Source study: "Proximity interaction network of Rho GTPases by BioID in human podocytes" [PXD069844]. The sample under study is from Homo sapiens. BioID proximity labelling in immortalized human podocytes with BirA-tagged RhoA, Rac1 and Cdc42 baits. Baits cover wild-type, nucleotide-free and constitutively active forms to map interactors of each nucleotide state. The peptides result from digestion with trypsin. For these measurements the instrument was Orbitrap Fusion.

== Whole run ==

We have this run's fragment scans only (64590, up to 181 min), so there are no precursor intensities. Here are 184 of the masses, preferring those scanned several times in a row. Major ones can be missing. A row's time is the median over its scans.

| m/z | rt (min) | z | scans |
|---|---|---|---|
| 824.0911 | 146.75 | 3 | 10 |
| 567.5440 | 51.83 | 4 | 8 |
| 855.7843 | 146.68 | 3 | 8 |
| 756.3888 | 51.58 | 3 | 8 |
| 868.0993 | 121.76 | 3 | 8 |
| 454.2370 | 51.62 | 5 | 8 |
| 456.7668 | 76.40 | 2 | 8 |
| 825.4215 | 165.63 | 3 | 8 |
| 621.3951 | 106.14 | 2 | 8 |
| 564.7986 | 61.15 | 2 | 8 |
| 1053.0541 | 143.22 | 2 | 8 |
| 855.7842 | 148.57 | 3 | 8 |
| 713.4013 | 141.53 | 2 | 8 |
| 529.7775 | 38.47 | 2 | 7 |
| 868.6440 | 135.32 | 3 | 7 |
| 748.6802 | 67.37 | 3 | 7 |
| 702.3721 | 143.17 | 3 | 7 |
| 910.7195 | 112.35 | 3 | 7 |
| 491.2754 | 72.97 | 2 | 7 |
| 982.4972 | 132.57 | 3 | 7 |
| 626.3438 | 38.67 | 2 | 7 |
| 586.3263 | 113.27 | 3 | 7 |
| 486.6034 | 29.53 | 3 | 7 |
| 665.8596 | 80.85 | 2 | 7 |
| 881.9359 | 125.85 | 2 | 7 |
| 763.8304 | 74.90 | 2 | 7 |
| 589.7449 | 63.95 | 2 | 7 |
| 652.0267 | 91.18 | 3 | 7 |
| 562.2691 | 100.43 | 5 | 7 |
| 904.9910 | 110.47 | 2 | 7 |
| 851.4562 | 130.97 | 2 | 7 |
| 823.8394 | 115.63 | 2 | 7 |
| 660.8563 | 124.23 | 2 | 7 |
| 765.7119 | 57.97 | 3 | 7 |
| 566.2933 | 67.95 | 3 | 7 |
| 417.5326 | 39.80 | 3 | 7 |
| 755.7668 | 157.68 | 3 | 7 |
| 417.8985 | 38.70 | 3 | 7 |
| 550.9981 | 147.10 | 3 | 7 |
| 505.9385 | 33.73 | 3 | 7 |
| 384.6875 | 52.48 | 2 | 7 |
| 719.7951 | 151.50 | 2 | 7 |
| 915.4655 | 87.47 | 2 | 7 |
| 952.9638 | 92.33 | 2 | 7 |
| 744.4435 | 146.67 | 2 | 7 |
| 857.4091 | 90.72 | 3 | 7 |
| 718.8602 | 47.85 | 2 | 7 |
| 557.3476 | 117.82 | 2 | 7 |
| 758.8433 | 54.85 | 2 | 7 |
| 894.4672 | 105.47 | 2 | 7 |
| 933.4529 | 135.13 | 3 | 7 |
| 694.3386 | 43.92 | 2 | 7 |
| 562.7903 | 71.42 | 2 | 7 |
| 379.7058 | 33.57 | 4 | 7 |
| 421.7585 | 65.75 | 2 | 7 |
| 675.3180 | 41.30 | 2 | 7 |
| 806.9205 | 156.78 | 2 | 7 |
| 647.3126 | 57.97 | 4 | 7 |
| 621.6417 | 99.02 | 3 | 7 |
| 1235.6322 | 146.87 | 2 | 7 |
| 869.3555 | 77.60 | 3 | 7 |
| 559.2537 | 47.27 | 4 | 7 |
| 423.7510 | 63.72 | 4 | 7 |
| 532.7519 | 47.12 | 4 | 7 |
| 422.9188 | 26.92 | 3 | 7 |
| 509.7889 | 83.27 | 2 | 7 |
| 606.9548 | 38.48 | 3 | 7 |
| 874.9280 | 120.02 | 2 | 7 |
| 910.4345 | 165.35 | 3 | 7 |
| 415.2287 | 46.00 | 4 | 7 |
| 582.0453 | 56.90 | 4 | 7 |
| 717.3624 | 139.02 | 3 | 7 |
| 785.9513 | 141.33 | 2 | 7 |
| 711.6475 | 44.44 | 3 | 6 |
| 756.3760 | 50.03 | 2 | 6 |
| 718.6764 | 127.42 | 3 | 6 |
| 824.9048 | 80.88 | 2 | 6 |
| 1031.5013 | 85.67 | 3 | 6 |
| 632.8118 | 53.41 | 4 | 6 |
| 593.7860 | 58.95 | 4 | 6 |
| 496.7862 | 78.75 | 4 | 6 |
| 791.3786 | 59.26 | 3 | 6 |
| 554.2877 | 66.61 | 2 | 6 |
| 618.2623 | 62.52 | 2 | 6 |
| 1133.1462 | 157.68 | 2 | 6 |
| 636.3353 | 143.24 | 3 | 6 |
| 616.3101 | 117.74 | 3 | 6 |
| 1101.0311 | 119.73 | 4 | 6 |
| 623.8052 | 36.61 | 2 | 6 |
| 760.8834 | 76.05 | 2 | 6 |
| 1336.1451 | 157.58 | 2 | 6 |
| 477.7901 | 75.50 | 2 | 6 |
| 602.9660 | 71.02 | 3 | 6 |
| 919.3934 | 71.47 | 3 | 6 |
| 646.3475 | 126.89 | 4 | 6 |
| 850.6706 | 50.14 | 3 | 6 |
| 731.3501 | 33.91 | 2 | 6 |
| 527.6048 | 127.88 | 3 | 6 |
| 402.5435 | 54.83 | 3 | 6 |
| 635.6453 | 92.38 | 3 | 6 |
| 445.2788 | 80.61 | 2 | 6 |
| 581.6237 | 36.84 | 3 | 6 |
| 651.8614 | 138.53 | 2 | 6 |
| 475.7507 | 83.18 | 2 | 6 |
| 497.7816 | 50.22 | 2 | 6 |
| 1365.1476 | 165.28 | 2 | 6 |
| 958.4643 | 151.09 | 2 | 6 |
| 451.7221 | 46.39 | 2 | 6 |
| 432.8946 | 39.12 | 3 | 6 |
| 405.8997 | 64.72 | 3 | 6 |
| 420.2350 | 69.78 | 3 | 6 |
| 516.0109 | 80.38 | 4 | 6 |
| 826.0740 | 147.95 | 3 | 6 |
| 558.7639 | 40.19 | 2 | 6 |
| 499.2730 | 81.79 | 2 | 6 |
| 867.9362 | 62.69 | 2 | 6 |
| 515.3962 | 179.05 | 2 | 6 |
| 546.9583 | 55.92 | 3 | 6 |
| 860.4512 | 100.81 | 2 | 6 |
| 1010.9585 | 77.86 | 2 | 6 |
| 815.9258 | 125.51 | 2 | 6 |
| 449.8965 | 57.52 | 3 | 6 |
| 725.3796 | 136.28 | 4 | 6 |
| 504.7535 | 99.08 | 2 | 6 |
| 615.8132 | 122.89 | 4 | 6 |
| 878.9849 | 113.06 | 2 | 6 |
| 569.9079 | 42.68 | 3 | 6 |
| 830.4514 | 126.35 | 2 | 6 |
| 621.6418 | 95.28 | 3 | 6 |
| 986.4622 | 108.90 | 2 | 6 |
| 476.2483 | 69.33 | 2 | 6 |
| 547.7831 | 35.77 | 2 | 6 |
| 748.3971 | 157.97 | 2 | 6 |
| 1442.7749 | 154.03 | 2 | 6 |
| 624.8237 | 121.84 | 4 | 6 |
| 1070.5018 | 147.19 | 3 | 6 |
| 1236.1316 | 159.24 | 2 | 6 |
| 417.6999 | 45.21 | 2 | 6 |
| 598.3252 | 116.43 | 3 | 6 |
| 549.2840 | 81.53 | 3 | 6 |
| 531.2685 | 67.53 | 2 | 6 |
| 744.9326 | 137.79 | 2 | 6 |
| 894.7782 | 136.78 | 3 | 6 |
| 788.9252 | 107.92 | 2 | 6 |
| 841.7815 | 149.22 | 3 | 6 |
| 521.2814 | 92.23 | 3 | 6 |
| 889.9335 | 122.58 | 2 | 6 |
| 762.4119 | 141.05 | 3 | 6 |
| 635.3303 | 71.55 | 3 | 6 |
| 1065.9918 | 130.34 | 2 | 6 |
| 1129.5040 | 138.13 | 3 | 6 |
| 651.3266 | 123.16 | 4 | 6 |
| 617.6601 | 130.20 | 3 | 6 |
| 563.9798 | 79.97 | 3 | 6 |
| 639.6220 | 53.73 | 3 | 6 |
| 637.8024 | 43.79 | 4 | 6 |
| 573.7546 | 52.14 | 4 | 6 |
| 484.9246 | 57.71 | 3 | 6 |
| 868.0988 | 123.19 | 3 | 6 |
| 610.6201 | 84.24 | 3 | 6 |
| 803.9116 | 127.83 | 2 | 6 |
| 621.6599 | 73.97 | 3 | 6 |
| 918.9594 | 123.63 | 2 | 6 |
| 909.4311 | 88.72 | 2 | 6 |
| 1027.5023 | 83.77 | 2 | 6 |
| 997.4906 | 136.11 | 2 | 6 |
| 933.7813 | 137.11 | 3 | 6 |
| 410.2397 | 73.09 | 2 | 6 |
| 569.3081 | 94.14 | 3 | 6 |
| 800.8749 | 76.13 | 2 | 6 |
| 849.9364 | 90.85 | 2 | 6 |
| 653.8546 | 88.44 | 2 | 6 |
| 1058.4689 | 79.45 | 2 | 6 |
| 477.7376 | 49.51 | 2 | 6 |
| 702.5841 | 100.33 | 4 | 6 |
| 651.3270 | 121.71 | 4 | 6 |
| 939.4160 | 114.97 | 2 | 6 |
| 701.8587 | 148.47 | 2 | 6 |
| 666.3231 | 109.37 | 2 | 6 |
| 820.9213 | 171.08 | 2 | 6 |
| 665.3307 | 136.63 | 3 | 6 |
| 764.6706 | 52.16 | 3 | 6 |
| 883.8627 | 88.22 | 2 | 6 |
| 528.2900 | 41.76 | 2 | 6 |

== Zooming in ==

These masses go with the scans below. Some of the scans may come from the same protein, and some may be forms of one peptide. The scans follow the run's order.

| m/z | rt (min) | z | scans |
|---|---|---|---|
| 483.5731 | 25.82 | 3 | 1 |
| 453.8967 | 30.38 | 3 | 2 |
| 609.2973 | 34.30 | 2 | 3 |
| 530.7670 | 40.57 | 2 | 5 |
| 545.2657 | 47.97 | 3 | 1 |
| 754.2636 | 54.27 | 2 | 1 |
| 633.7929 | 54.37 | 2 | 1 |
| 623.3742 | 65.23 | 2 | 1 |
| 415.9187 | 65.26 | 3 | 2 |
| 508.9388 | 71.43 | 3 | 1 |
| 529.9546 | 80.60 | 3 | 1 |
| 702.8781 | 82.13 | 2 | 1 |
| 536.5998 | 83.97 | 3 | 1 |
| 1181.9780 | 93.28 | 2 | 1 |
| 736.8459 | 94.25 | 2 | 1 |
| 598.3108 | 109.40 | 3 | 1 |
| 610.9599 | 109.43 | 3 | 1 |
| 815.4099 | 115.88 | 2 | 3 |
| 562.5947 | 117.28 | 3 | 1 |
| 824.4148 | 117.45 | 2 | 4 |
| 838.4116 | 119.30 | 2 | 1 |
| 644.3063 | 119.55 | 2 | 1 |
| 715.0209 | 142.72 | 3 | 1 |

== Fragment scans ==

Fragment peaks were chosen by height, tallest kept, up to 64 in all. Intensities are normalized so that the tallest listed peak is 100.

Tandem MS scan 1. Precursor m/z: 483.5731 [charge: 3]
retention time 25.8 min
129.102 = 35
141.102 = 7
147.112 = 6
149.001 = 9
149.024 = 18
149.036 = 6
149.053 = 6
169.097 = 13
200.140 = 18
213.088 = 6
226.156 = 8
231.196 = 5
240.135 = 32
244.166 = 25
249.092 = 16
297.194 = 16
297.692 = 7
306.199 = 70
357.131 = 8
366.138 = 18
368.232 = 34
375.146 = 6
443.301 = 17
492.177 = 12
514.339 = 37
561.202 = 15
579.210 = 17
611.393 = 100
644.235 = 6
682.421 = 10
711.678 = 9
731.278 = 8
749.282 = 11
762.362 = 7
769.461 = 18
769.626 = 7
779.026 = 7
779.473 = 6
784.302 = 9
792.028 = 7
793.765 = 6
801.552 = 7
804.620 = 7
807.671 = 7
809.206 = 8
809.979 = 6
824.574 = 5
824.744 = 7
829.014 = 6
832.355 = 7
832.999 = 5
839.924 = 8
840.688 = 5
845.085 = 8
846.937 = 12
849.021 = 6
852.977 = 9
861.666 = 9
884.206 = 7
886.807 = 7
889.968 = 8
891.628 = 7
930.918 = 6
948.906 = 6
Best hit: M[Oxidation]TENSTSAPAAKPK (prob. 99%)
From: Histone H1.0 (H1-0, P07305)
Interpreted peaks:
* 129.10 = y1-H2O
* 141.10 = AP-CO internal
* 147.11 = y1
* 169.10 = AP internal
* 200.14 = AK internal
* 226.16 = y2-H2O
* 240.14 = APA internal
* 244.17 = y2
* 249.09 = b2
* 297.19 = AKP internal
* 306.20 = y6++
* 368.23 = PAAK internal
* 443.30 = y4
* 492.18 = b4
* 514.34 = y5
* 561.20 = b5-H2O
* 579.21 = b5
* 611.39 = y6
* 682.42 = y7
* 749.28 = b7-H2O
* 769.46 = y8

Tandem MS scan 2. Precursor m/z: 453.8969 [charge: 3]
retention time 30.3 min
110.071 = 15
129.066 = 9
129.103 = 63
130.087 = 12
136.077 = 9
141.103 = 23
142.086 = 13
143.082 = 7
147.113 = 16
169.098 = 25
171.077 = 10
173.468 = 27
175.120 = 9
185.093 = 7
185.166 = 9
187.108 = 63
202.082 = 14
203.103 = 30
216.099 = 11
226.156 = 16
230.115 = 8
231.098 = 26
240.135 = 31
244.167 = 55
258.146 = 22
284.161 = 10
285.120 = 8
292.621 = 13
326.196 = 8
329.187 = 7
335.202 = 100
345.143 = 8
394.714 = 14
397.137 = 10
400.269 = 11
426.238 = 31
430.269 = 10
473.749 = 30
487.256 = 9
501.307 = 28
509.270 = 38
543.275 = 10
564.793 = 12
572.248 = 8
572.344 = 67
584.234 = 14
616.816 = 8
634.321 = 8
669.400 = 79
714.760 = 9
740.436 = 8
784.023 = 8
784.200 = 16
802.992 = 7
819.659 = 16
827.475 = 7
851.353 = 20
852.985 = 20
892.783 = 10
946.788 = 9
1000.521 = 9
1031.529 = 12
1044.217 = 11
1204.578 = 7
Best hit: TENSTSAPAAK[Carboxymethyl]PK (prob. 75%) or something unlisted (prob. 25%)
From: Histone H1.0 (H1-0, P07305), if the peptide is right
Interpreted peaks:
* 129.10 = y1-H2O
* 130.09 = y1-NH3
* 147.11 = y1
* 203.10 = a2
* 226.16 = y2-H2O
* 231.10 = b2
* 240.14 = APA internal
* 244.17 = y2
* 329.19 = AAK[Carboxymethyl] internal
* 335.20 = y6++
* 345.14 = b3
* 426.24 = PAAK[Carboxymethyl] internal
* 430.27 = y3
* 501.31 = y4
* 572.34 = y5
* 669.40 = y6
* 740.44 = y7
* 827.48 = y8

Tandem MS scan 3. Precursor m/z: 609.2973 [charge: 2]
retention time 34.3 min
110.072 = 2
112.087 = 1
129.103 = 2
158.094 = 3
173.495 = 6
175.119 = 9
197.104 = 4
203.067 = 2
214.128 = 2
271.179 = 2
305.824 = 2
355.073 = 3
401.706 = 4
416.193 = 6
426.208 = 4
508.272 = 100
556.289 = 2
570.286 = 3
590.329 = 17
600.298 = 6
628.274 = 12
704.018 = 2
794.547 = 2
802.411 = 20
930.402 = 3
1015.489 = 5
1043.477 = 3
Best hit: SDGRPDSGGTLR (prob. 90%)
From: Afadin (AFDN, P55196)
Interpreted peaks:
* 112.09 = imm R-NH3
* 158.09 = y1-NH3
* 175.12 = y1
* 203.07 = b2
* 271.18 = y2-NH3
* 401.71 = y8++
* 416.19 = b4
* 508.27 = y10++
* 590.33 = y6
* 600.30 = parent-H2O++
* 628.27 = b6
* 802.41 = y8
* 930.40 = b10
* 1015.49 = a11
* 1043.48 = b11

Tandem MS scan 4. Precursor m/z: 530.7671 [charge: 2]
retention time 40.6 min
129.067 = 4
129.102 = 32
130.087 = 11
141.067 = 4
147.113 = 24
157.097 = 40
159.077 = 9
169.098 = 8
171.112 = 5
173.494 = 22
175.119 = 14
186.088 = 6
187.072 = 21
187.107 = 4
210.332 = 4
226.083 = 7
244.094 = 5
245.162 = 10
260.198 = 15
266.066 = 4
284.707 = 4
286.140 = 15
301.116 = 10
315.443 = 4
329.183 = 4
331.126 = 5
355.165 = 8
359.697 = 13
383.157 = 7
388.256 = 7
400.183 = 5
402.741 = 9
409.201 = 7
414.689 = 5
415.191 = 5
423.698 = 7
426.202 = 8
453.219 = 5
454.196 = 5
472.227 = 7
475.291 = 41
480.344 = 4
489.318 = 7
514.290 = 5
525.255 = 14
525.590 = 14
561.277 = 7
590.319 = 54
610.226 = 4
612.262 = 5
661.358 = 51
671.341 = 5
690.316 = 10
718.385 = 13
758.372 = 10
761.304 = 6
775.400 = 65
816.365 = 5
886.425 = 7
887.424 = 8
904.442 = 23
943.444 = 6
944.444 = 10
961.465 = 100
Best hit: VGENADSQIK (prob. 99%)
From: Histone H1.0 (H1-0, P07305)
Interpreted peaks:
* 129.10 = a2
* 130.09 = y1-NH3
* 147.11 = y1
* 157.10 = b2
* 159.08 = GE-CO internal
* 186.09 = NA internal
* 187.07 = GE internal
* 226.08 = EN-H2O internal
* 244.09 = EN internal
* 260.20 = y2
* 286.14 = b3
* 301.12 = GEN internal
* 329.18 = SQI internal
* 331.13 = DSQ internal
* 383.16 = b4-NH3
* 388.26 = y3
* 400.18 = b4
* 454.20 = b5-NH3
* 472.23 = y9-H2O++
* 475.29 = y4
* 590.32 = y5
* 661.36 = y6
* 758.37 = y7-NH3
* 775.40 = y7
* 886.43 = y8-H2O
* 887.42 = y8-NH3
* 904.44 = y8
* 943.44 = y9-H2O
* 944.44 = y9-NH3
* 961.47 = y9

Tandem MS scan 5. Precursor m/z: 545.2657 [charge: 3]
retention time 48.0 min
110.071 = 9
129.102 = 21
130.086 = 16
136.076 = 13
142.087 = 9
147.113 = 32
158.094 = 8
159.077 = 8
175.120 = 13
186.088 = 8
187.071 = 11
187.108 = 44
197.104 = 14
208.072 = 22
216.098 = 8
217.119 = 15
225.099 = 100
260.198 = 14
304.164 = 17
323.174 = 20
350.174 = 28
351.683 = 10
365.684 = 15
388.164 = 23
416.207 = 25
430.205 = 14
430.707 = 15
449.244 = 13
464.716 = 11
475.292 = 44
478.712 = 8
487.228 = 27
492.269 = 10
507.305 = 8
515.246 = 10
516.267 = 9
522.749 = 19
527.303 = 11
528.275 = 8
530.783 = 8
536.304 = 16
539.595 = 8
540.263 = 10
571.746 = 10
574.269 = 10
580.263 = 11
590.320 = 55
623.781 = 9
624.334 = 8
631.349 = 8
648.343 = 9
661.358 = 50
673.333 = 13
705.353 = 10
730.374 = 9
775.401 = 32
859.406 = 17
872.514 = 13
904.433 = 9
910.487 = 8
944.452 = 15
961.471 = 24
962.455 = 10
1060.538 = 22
Against scan 4, the neutral mass is about 573.26 Da heavier. Recurring here: that scan's y1, y2, y4, y5, y6, y7, y8 and y9. Moved by the same mass: that scan's b3 to 859.41 (b7 here).
Best hit: SHYK[Carboxymethyl]VGENADSQIK (prob. 75%) or something unlisted (prob. 25%)
From: Histone H1.0 (H1-0, P07305), if the peptide is right
Interpreted peaks:
* 110.07 = imm H
* 129.10 = y1-H2O
* 130.09 = y1-NH3
* 136.08 = imm Y
* 147.11 = y1
* 158.09 = NA-CO internal
* 159.08 = GE-CO internal
* 186.09 = NA internal
* 187.07 = GE internal
* 197.10 = a2
* 216.10 = SQ internal
* 225.10 = b2
* 260.20 = y2
* 350.17 = YK[Carboxymethyl] internal
* 365.68 = b6++
* 388.16 = b3
* 430.21 = b7++
* 430.71 = b7++ iso1
* 449.24 = YK[Carboxymethyl]V internal
* 475.29 = y4
* 478.71 = b8-NH3++
* 487.23 = b8++
* 522.75 = b9++
* 530.78 = y10++
* 539.60 = parent-NH3+++
* 571.75 = b10-NH3++
* 574.27 = b4
* 580.26 = b10++
* 590.32 = y5
* 623.78 = b11++
* 661.36 = y6
* 673.33 = b5
* 705.35 = y12++
* 775.40 = y7
* 859.41 = b7
* 904.43 = y8
* 944.45 = y9-NH3
* 961.47 = y9
* 1060.54 = y10

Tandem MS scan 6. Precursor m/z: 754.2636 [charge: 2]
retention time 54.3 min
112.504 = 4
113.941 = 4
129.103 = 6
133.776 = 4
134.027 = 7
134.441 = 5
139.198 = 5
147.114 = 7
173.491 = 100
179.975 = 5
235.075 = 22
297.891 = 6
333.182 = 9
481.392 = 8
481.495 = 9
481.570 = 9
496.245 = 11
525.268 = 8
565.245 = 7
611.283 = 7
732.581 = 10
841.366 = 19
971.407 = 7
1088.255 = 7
Best hit: TC[Carboxymethyl]NC[Carboxymethyl]ETEDYGEK (prob. 90%)
From: Heterogeneous nuclear ribonucleoprotein U (HNRNPU, Q00839)
Interpreted peaks:
* 129.10 = y1-H2O
* 147.11 = y1
* 235.08 = a2
* 333.18 = y3
* 496.25 = y4
* 841.37 = y7

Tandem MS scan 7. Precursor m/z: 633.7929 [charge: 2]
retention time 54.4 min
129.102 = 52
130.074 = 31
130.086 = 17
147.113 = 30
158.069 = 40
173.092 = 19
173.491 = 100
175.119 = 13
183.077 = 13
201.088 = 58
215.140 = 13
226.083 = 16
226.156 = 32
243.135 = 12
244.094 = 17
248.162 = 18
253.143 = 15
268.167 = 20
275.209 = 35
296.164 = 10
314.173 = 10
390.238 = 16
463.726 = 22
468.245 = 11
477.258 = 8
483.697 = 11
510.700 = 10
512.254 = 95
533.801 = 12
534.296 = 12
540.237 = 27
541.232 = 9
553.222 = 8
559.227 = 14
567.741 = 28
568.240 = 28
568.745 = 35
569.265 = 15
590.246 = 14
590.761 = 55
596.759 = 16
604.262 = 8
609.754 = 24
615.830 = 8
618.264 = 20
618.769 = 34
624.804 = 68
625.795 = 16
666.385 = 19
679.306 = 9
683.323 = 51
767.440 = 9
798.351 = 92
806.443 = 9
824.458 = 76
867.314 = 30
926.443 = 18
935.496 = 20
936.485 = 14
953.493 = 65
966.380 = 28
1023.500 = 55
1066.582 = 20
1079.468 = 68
Best hit: ENPKDYC[Carboxymethyl]IAR (prob. 99%)
From: Afadin (AFDN, P55196)
Interpreted peaks:
* 175.12 = y1
* 226.08 = b2-H2O
* 244.09 = b2
* 463.73 = y7++
* 512.25 = y8++
* 569.27 = y9++
* 683.32 = y5
* 798.35 = y6
* 926.44 = y7
* 1023.50 = y8
Apparently also in the isolation window: EAIEGTYIDKK, 2+, precursor 633.83. Ions: y1 147.11, b2 201.09, y2 275.21, b3 314.17, y3 390.24, y5 666.39, y7 824.46, y8 953.49, y9 1066.58

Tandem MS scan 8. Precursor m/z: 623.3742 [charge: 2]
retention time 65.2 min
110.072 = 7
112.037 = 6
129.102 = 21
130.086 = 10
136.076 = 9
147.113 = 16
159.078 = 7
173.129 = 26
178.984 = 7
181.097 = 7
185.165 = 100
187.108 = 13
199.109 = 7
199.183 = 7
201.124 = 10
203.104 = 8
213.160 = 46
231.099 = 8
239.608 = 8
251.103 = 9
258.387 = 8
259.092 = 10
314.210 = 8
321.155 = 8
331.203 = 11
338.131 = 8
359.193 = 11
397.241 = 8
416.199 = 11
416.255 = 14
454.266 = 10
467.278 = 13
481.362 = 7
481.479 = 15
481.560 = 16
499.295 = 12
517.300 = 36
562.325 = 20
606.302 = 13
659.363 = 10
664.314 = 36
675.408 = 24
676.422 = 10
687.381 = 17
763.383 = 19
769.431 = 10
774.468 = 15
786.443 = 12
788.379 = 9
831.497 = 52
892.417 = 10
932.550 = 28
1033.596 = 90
Best hit: LVTTGVLK[Carboxymethyl]QTK (prob. 75%) or something unlisted (prob. 25%)
From: Histone H1.0 (H1-0, P07305), if the peptide is right
Interpreted peaks:
* 129.10 = y1-H2O
* 130.09 = y1-NH3
* 147.11 = y1
* 159.08 = TG internal
* 173.13 = VT-CO internal
* 185.17 = a2
* 201.12 = VT internal
* 203.10 = TT internal
* 213.16 = b2
* 314.21 = b3
* 359.19 = y3-NH3
* 397.24 = b4-H2O
* 416.26 = y7++
* 454.27 = b5-H2O
* 517.30 = y9++
* 562.33 = y4
* 675.41 = y5
* 774.47 = y6
* 831.50 = y7
* 932.55 = y8
* 1033.60 = y9

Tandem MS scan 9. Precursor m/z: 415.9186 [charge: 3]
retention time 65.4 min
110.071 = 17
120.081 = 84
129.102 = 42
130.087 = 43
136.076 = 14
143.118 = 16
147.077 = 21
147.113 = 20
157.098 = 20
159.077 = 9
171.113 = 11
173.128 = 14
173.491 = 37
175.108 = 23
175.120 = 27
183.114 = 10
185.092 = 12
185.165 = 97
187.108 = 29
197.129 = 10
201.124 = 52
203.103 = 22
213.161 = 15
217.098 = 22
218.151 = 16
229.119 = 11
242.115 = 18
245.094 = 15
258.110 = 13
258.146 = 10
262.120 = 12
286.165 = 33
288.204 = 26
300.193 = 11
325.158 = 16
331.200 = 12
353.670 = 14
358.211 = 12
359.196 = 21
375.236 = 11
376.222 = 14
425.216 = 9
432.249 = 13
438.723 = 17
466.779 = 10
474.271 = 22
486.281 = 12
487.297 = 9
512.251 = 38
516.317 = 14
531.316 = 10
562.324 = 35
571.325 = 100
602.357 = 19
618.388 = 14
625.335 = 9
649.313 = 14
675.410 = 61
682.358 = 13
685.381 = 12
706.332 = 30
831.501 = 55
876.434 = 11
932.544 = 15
Best hit: LVTTGVLK[Carboxymethyl]QTK (prob. 75%) or something unlisted (prob. 25%)
From: Histone H1.0 (H1-0, P07305), if the peptide is right
Interpreted peaks:
* 129.10 = y1-H2O
* 130.09 = y1-NH3
* 147.11 = y1
* 185.17 = a2
* 213.16 = b2
* 258.15 = TGV internal
* 358.21 = y3-H2O
* 359.20 = y3-NH3
* 376.22 = y3
* 466.78 = y8++
* 562.32 = y4
* 675.41 = y5
* 831.50 = y7
* 932.54 = y8

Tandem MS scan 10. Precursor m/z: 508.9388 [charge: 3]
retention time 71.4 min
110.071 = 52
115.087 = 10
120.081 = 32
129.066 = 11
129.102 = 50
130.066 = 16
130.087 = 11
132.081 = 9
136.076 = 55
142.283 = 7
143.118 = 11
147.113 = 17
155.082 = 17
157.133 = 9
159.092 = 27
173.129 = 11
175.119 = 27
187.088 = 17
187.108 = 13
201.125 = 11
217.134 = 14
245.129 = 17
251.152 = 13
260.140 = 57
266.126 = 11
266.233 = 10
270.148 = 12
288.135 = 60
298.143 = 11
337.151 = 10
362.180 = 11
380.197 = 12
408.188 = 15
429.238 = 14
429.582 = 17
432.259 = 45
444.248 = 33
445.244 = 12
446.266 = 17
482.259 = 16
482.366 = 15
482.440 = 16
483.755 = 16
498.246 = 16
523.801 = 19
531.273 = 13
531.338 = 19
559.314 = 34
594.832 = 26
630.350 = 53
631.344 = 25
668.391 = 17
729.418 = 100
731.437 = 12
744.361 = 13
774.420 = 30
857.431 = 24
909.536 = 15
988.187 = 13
Best hit: [Gln->pyro-Glu]-QAGPAAHQLHVLGSR (prob. 99%)
From: Serine/threonine-protein kinase LATS2 (LATS2, Q9NRM7)
Interpreted peaks:
* 110.07 = imm H
* 155.08 = a2
* 175.12 = y1
* 245.13 = y2-NH3
* 337.15 = b4
* 380.20 = a5
* 408.19 = b5
* 432.26 = y4
* 446.27 = y8-H2O++
* 523.80 = y9++
* 559.31 = y10++
* 594.83 = y11++
* 668.39 = y6
* 857.43 = b9
* 909.54 = y8

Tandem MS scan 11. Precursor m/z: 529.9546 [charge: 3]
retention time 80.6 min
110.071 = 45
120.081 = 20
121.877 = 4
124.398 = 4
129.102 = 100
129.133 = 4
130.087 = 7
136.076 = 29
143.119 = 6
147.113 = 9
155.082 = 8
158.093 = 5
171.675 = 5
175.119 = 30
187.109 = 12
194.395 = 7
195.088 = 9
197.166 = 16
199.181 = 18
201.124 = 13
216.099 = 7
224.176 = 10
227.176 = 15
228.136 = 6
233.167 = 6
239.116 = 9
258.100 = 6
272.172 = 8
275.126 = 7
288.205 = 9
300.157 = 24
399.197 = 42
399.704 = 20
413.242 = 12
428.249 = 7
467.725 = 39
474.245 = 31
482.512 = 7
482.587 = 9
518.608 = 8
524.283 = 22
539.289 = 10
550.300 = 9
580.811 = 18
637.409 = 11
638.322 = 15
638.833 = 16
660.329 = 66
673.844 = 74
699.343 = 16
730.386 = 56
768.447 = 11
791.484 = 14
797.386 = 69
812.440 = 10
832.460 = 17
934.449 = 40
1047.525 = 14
Best hit: KLADIIHHWNANR (prob. 99%)
From: Afadin (AFDN, P55196)
Interpreted peaks:
* 110.07 = imm H
* 158.09 = y1-NH3
* 175.12 = y1
* 199.18 = II-CO internal
* 224.18 = b2-H2O
* 227.18 = II internal
* 275.13 = HH internal
* 300.16 = LAD internal
* 399.20 = y6++
* 413.24 = LADI internal
* 428.25 = b4
* 467.73 = y7++
* 474.25 = y4
* 524.28 = parent-NH3+++
* 580.81 = y9++
* 638.32 = y10++
* 660.33 = y5
* 673.84 = y11++
* 730.39 = y12++
* 791.48 = b7
* 797.39 = y6
* 934.45 = y7
* 1047.53 = y8

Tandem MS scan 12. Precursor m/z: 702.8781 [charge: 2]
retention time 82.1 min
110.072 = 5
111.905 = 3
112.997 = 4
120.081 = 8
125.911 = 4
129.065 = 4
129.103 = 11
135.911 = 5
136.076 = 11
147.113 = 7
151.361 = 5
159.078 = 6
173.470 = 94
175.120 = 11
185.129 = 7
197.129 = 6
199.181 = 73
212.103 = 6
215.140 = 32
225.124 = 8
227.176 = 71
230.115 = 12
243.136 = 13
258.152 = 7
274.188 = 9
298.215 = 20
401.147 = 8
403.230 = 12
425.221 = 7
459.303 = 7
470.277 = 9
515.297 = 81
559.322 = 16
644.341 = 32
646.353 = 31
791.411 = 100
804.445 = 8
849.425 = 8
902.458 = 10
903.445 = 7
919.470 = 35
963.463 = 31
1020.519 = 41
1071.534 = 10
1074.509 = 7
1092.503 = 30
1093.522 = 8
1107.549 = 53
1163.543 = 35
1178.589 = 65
Best hit: ILASTQFEPTAAR (prob. 99%)
From: Endoplasmic reticulum aminopeptidase 1 (ERAP1, Q9NZ08)
Interpreted peaks:
* 120.08 = imm F
* 159.08 = AS internal
* 175.12 = y1
* 185.13 = LA internal
* 199.18 = a2
* 212.10 = TQ-H2O internal
* 227.18 = b2
* 230.12 = TQ internal
* 298.22 = b3
* 515.30 = y5
* 644.34 = y6
* 791.41 = y7
* 919.47 = y8
* 1020.52 = y9
* 1071.53 = b10-NH3
* 1107.55 = y10
* 1178.59 = y11

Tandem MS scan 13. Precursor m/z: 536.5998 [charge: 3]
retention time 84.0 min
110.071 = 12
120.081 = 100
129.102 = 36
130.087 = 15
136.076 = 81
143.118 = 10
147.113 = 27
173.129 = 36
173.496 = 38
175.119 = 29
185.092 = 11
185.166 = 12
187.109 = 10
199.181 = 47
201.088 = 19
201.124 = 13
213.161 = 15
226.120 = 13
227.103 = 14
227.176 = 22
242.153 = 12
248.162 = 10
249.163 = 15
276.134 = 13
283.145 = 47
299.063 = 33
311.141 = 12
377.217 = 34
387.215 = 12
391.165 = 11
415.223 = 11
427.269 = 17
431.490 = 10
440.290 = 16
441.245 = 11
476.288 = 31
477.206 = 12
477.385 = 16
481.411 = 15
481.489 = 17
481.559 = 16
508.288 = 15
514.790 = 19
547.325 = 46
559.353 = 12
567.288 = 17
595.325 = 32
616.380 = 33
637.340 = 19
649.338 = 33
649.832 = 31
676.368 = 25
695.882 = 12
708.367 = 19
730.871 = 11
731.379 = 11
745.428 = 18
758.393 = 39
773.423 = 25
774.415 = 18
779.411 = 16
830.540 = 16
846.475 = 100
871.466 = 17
Best hit: FYFQDKAAGNFATK (prob. 99%)
From: Afadin (AFDN, P55196)
Interpreted peaks:
* 120.08 = imm F
* 129.10 = y1-H2O
* 130.09 = y1-NH3
* 136.08 = imm Y
* 147.11 = y1
* 248.16 = y2
* 283.15 = a2
* 311.14 = b2
* 391.17 = FQD internal
* 567.29 = y11-NH3++
* 637.34 = y6
* 649.34 = y12++
* 708.37 = y7
* 730.87 = y13++
* 731.38 = y13++ iso1
* 779.41 = y8

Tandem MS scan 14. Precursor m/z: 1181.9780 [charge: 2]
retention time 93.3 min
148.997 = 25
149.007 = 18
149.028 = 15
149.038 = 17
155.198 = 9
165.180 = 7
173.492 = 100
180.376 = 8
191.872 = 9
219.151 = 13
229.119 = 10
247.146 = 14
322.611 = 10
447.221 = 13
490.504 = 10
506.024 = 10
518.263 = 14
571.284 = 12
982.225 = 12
Best hit: FVAYNEEEEEEDC[Carboxymethyl]SLAGQDK (prob. 60%) or something unlisted (prob. 40%)
From: a variant or close relative of Afadin (AFDN, P55196), if the peptide is right
Interpreted peaks:
* 219.15 = a2
* 247.15 = b2
* 447.22 = y4
* 518.26 = y5

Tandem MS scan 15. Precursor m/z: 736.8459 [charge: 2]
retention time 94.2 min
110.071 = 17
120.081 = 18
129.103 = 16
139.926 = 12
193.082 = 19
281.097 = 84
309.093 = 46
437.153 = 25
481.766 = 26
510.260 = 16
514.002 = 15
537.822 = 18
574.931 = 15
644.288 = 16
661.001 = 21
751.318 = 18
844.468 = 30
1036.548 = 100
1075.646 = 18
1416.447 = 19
Best hit: C[Carboxymethyl]FQPPIHQSLASS (prob. 90%)
From: Cytoplasmic FMR1-interacting protein 1 (CYFIP1, Q7L576)
Interpreted peaks:
* 110.07 = imm H
* 120.08 = imm F
* 193.08 = y2
* 281.10 = a2
* 309.09 = b2
* 437.15 = b3
* 510.26 = y10-NH3++
* 1036.55 = y10

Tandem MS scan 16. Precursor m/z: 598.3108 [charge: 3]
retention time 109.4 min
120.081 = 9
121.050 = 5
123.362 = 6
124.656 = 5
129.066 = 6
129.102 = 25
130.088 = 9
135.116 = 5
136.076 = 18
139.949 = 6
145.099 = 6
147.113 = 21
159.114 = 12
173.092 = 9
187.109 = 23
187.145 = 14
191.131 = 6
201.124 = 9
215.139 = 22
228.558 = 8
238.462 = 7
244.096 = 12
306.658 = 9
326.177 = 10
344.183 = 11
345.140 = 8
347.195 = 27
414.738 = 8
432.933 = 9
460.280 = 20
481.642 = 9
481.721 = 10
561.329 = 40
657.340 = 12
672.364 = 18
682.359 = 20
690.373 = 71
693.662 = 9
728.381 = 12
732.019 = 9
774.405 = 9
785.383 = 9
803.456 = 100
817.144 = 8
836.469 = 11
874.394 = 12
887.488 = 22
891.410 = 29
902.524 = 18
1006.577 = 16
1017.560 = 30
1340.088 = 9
Best hit: VSSTATTQDVIETLAEK (prob. 99%)
From: Afadin (AFDN, P55196)
Interpreted peaks:
* 129.10 = y1-H2O
* 130.09 = y1-NH3
* 145.10 = TA-CO internal
* 147.11 = y1
* 159.11 = a2
* 173.09 = TA internal
* 187.11 = b2
* 187.15 = TL-CO internal
* 215.14 = TL internal
* 244.10 = QD internal
* 344.18 = IET internal
* 345.14 = TQD internal
* 347.20 = y3
* 460.28 = y4
* 561.33 = y5
* 672.36 = y6-H2O
* 690.37 = y6
* 803.46 = y7
* 874.39 = b9-NH3
* 891.41 = b9
* 902.52 = y8
* 1017.56 = y9

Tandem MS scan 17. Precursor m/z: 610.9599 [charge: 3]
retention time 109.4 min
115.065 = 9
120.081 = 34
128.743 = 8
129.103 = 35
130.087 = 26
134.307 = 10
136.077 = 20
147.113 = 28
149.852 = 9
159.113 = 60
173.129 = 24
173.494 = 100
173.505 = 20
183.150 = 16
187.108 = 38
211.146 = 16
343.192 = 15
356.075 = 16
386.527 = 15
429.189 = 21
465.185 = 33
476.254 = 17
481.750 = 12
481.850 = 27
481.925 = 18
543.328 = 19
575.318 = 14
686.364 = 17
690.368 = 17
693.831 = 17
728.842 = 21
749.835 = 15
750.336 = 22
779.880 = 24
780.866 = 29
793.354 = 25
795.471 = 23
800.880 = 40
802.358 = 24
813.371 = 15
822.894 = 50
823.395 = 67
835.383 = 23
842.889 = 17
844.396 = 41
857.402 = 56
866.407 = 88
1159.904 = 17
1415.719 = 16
Best hit: VSSTATTQDVIETLAEK with a calcium ion in place of two protons (+37.947 Da); the site is not settled (prob. 40%) or something unlisted (prob. 60%)
From: Afadin (AFDN, P55196), if the peptide is right
Interpreted peaks:
* 129.10 = y1-H2O
* 130.09 = y1-NH3
* 147.11 = y1
* 159.11 = a2
* 187.11 = b2
* 690.37 = y6
* 728.84 = y13++
* 822.89 = y15++
* 823.40 = y15++ iso1
* 857.40 = y16-H2O++
* 866.41 = y16++

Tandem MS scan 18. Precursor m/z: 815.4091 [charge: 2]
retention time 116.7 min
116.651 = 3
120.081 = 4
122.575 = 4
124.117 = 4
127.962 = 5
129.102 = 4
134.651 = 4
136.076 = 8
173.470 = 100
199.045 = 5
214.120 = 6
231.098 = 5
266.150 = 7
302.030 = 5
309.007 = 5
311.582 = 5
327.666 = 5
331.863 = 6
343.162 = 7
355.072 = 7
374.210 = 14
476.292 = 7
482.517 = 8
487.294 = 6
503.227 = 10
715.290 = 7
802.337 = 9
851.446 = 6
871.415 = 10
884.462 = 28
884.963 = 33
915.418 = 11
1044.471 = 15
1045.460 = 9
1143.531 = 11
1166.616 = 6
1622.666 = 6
Best hit: LPYLVELSPDGSD[Dehydrated]SR (prob. 40%) or LPYLVELSPDGS[Dehydrated]DSR (prob. 20%) or LPYLVELSPDGSDS[Dehydrated]R (prob. 20%) or something unlisted (prob. 20%)
From: a variant or close relative of Afadin (AFDN, P55196)
Interpreted peaks (first sequence):
* 136.08 = imm Y
* 374.21 = b3
* 487.29 = b4
* 503.23 = y5
* 715.29 = y7
* 802.34 = y8
* 915.42 = y9
* 1044.47 = y10
* 1143.53 = y11
* 1166.62 = b11-H2O

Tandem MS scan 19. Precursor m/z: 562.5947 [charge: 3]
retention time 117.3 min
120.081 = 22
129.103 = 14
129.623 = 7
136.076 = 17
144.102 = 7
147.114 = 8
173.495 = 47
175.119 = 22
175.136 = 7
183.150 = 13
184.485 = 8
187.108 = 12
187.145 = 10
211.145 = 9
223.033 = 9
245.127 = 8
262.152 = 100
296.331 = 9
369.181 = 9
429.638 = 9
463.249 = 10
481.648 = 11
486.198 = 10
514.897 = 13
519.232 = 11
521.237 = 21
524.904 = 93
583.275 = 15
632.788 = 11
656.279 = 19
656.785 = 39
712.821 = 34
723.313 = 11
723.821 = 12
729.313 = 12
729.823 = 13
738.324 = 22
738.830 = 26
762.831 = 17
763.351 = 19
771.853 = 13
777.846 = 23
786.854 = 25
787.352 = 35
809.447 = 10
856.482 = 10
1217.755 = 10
Best hit: LPYLVELSPDGSDSR with a calcium ion in place of two protons (+37.947 Da); the site is not settled (prob. 90%)
From: a variant or close relative of Afadin (AFDN, P55196)
Interpreted peaks:
* 136.08 = imm Y
* 175.12 = y1
* 183.15 = a2
* 211.15 = b2
* 245.13 = y2-NH3
* 262.15 = y2
* 486.20 = y9++
* 521.24 = y5
* 524.90 = y14+++
* 656.79 = y12++
* 729.31 = y13-H2O++
* 738.32 = y13++
* 738.83 = y13++ iso1
* 777.85 = y14-H2O++
* 786.85 = y14++
* 787.35 = y14++ iso1

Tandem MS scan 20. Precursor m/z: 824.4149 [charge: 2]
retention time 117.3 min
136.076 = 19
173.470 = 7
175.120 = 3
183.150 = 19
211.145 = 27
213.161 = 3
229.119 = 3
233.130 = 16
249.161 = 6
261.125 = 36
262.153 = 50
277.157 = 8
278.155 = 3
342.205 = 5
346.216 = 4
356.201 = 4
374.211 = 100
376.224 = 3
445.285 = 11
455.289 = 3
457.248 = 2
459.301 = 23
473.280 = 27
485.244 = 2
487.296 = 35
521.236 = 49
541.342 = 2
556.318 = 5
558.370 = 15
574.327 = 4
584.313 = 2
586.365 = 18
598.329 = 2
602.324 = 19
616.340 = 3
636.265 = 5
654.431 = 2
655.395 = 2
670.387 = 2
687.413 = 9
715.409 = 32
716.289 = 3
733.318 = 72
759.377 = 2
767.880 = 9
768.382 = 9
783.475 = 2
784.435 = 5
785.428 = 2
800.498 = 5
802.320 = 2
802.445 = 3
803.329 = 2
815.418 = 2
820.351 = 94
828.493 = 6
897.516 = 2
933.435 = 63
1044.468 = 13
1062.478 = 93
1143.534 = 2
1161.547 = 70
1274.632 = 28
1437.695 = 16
Compared with scan 19, the neutral mass is about 37.95 Da lighter. Shared peaks include that scan's b2, y1, y2 and y5. Shifted by that mass, divided by the ion's charge: scan 19's y14++ to 767.88.
Best hit: LPYLVELSPDGSDSR (prob. 99%)
From: a variant or close relative of Afadin (AFDN, P55196)
Interpreted peaks:
* 136.08 = imm Y
* 175.12 = y1
* 183.15 = a2
* 211.15 = b2
* 213.16 = LV internal
* 229.12 = VE internal
* 233.13 = PY-CO internal
* 249.16 = YL-CO internal
* 261.13 = PY internal
* 262.15 = y2
* 277.16 = YL internal
* 342.21 = LVE internal
* 346.22 = a3
* 356.20 = b3-H2O
* 374.21 = b3
* 376.22 = YLV internal
* 455.29 = LVEL internal
* 459.30 = a4
* 473.28 = PYLV internal
* 487.30 = b4
* 521.24 = y5
* 558.37 = a5
* 586.37 = b5
* 602.32 = PYLVE internal
* 636.27 = y6
* 687.41 = a6
* 715.41 = b6
* 716.29 = y7-NH3
* 733.32 = y7
* 767.88 = y14++
* 768.38 = y14++ iso1
* 800.50 = a7
* 803.33 = y8-NH3
* 815.42 = parent-H2O++
* 820.35 = y8
* 828.49 = b7
* 897.52 = b8-H2O
* 933.44 = y9
* 1044.47 = y10-H2O
* 1062.48 = y10
* 1143.53 = y11-H2O
* 1161.55 = y11
* 1274.63 = y12
* 1437.70 = y13

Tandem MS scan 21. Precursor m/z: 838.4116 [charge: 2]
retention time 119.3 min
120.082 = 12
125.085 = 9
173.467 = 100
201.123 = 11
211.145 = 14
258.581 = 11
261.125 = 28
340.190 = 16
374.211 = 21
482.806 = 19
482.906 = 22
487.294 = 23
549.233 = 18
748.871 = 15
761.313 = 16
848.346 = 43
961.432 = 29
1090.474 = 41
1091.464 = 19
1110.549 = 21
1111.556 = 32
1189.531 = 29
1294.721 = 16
Best hit: LPYLVELSPDGS[Formyl]DSR (prob. 45%) or LPYLVELSPDGSDS[Formyl]R (prob. 45%) or something unlisted (prob. 10%)
From: a variant or close relative of Afadin (AFDN, P55196)
Interpreted peaks (first sequence):
* 201.12 = LS internal
* 211.15 = b2
* 261.13 = PY internal
* 374.21 = b3
* 487.29 = b4
* 549.23 = y5
* 761.31 = y7
* 848.35 = y8
* 961.43 = y9
* 1090.47 = y10

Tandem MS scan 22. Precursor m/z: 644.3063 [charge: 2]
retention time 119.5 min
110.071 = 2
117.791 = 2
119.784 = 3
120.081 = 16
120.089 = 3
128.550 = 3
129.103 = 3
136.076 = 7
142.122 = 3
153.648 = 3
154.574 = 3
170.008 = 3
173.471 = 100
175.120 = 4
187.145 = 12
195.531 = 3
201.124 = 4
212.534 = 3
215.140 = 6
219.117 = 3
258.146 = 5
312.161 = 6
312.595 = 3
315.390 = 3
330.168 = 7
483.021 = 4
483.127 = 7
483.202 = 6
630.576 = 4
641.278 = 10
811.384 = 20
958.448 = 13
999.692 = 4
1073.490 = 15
Best hit: LTDFGLC[Carboxymethyl]TGFR (prob. 99%)
From: Serine/threonine-protein kinase LATS2 (LATS2, Q9NRM7) (or a close relative)
Interpreted peaks:
* 120.08 = imm F
* 175.12 = y1
* 187.15 = a2
* 215.14 = b2
* 312.16 = b3-H2O
* 330.17 = b3
* 641.28 = y5
* 811.38 = y7
* 958.45 = y8
* 1073.49 = y9

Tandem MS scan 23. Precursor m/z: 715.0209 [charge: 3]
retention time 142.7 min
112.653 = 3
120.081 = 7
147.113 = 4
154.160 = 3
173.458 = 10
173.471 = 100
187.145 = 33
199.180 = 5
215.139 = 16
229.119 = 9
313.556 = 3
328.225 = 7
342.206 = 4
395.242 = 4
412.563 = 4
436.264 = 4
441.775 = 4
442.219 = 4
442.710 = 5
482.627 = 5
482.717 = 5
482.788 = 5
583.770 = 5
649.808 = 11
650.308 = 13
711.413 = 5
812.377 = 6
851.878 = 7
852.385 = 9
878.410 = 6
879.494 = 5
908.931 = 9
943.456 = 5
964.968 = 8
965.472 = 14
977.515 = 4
Best hit: TILLSTTDPADFAVAEALEK and a calcium ion in place of two protons (+37.947 Da), position not fixed by the fragments (prob. 40%) or something unlisted (prob. 60%)
From: Afadin (AFDN, P55196), if the peptide is right
Interpreted peaks:
* 120.08 = imm F
* 147.11 = y1
* 187.15 = a2
* 215.14 = b2
* 328.23 = b3
* 649.81 = y12++
* 650.31 = y12++ iso1
* 851.88 = y16++
* 852.39 = y16++ iso1
* 964.97 = y18++
* 965.47 = y18++ iso1
* 977.52 = y9

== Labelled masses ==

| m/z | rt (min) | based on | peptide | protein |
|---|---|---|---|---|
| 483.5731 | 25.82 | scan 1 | M[Oxidation]TENSTSAPAAKPK | H1-0 |
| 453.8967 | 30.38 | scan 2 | TENSTSAPAAK[Carboxymethyl]PK (uncertain) | H1-0, if the peptide is right |
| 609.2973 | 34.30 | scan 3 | SDGRPDSGGTLR | AFDN |
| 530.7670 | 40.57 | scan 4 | VGENADSQIK | H1-0 |
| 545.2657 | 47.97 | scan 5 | SHYK[Carboxymethyl]VGENADSQIK (uncertain) | H1-0, if the peptide is right |
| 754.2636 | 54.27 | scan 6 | TC[Carboxymethyl]NC[Carboxymethyl]ETEDYGEK | HNRNPU |
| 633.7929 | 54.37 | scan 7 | ENPKDYC[Carboxymethyl]IAR | AFDN |
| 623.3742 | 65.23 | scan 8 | LVTTGVLK[Carboxymethyl]QTK (uncertain) | H1-0, if the peptide is right |
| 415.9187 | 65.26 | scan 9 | LVTTGVLK[Carboxymethyl]QTK (uncertain) | H1-0, if the peptide is right |
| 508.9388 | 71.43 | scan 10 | [Gln->pyro-Glu]-QAGPAAHQLHVLGSR | LATS2 |
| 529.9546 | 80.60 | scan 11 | KLADIIHHWNANR | AFDN |
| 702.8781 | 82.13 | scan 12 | ILASTQFEPTAAR | ERAP1 |
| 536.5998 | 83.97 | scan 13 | FYFQDKAAGNFATK | AFDN |
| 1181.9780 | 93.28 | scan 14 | FVAYNEEEEEEDC[Carboxymethyl]SLAGQDK (uncertain) | a variant or close relative of AFDN, if the peptide is right |
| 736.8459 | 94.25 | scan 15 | C[Carboxymethyl]FQPPIHQSLASS | CYFIP1 |
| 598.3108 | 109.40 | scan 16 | VSSTATTQDVIETLAEK | AFDN |
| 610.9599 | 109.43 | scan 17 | VSSTATTQDVIETLAEK with a calcium ion in place of two protons (+37.947 Da) (unlocalised) (only a guess) | AFDN, if the peptide is right |
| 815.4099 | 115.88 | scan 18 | LPYLVELSPDGSD[Dehydrated]SR (site uncertain) | a variant or close relative of AFDN |
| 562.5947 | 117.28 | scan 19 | LPYLVELSPDGSDSR, carrying a calcium ion in place of two protons (+37.947 Da) at an undetermined site | a variant or close relative of AFDN |
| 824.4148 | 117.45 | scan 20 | LPYLVELSPDGSDSR | a variant or close relative of AFDN |
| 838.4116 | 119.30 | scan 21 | LPYLVELSPDGS[Formyl]DSR (site uncertain) | a variant or close relative of AFDN |
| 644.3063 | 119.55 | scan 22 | LTDFGLC[Carboxymethyl]TGFR | LATS2 (or a close relative) |
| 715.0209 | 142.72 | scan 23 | TILLSTTDPADFAVAEALEK with a calcium ion in place of two protons (+37.947 Da); the site is not settled (only a guess) | AFDN, if the peptide is right |

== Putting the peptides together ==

- Scans 1 and 4: 2 peptides of Histone H1.0 (H1-0, P07305). These scans cover residues 1-14 and 60-69 of its 194 residues. Scans 2, 5, 8 and 9 may belong here too.
- Scans 3, 7, 11, 13, 16, 18, 19, 20 and 21: 6 peptides of Afadin (AFDN, P55196) or of its close relatives. Scans 14, 17 and 23 may belong here too.
- Scans 10 and 22: 2 peptides of Serine/threonine-protein kinase LATS2 (LATS2, Q9NRM7). These scans cover residues 320-334 and 807-817 of its 1088 residues. 1 of the peptides could also come from a close relative.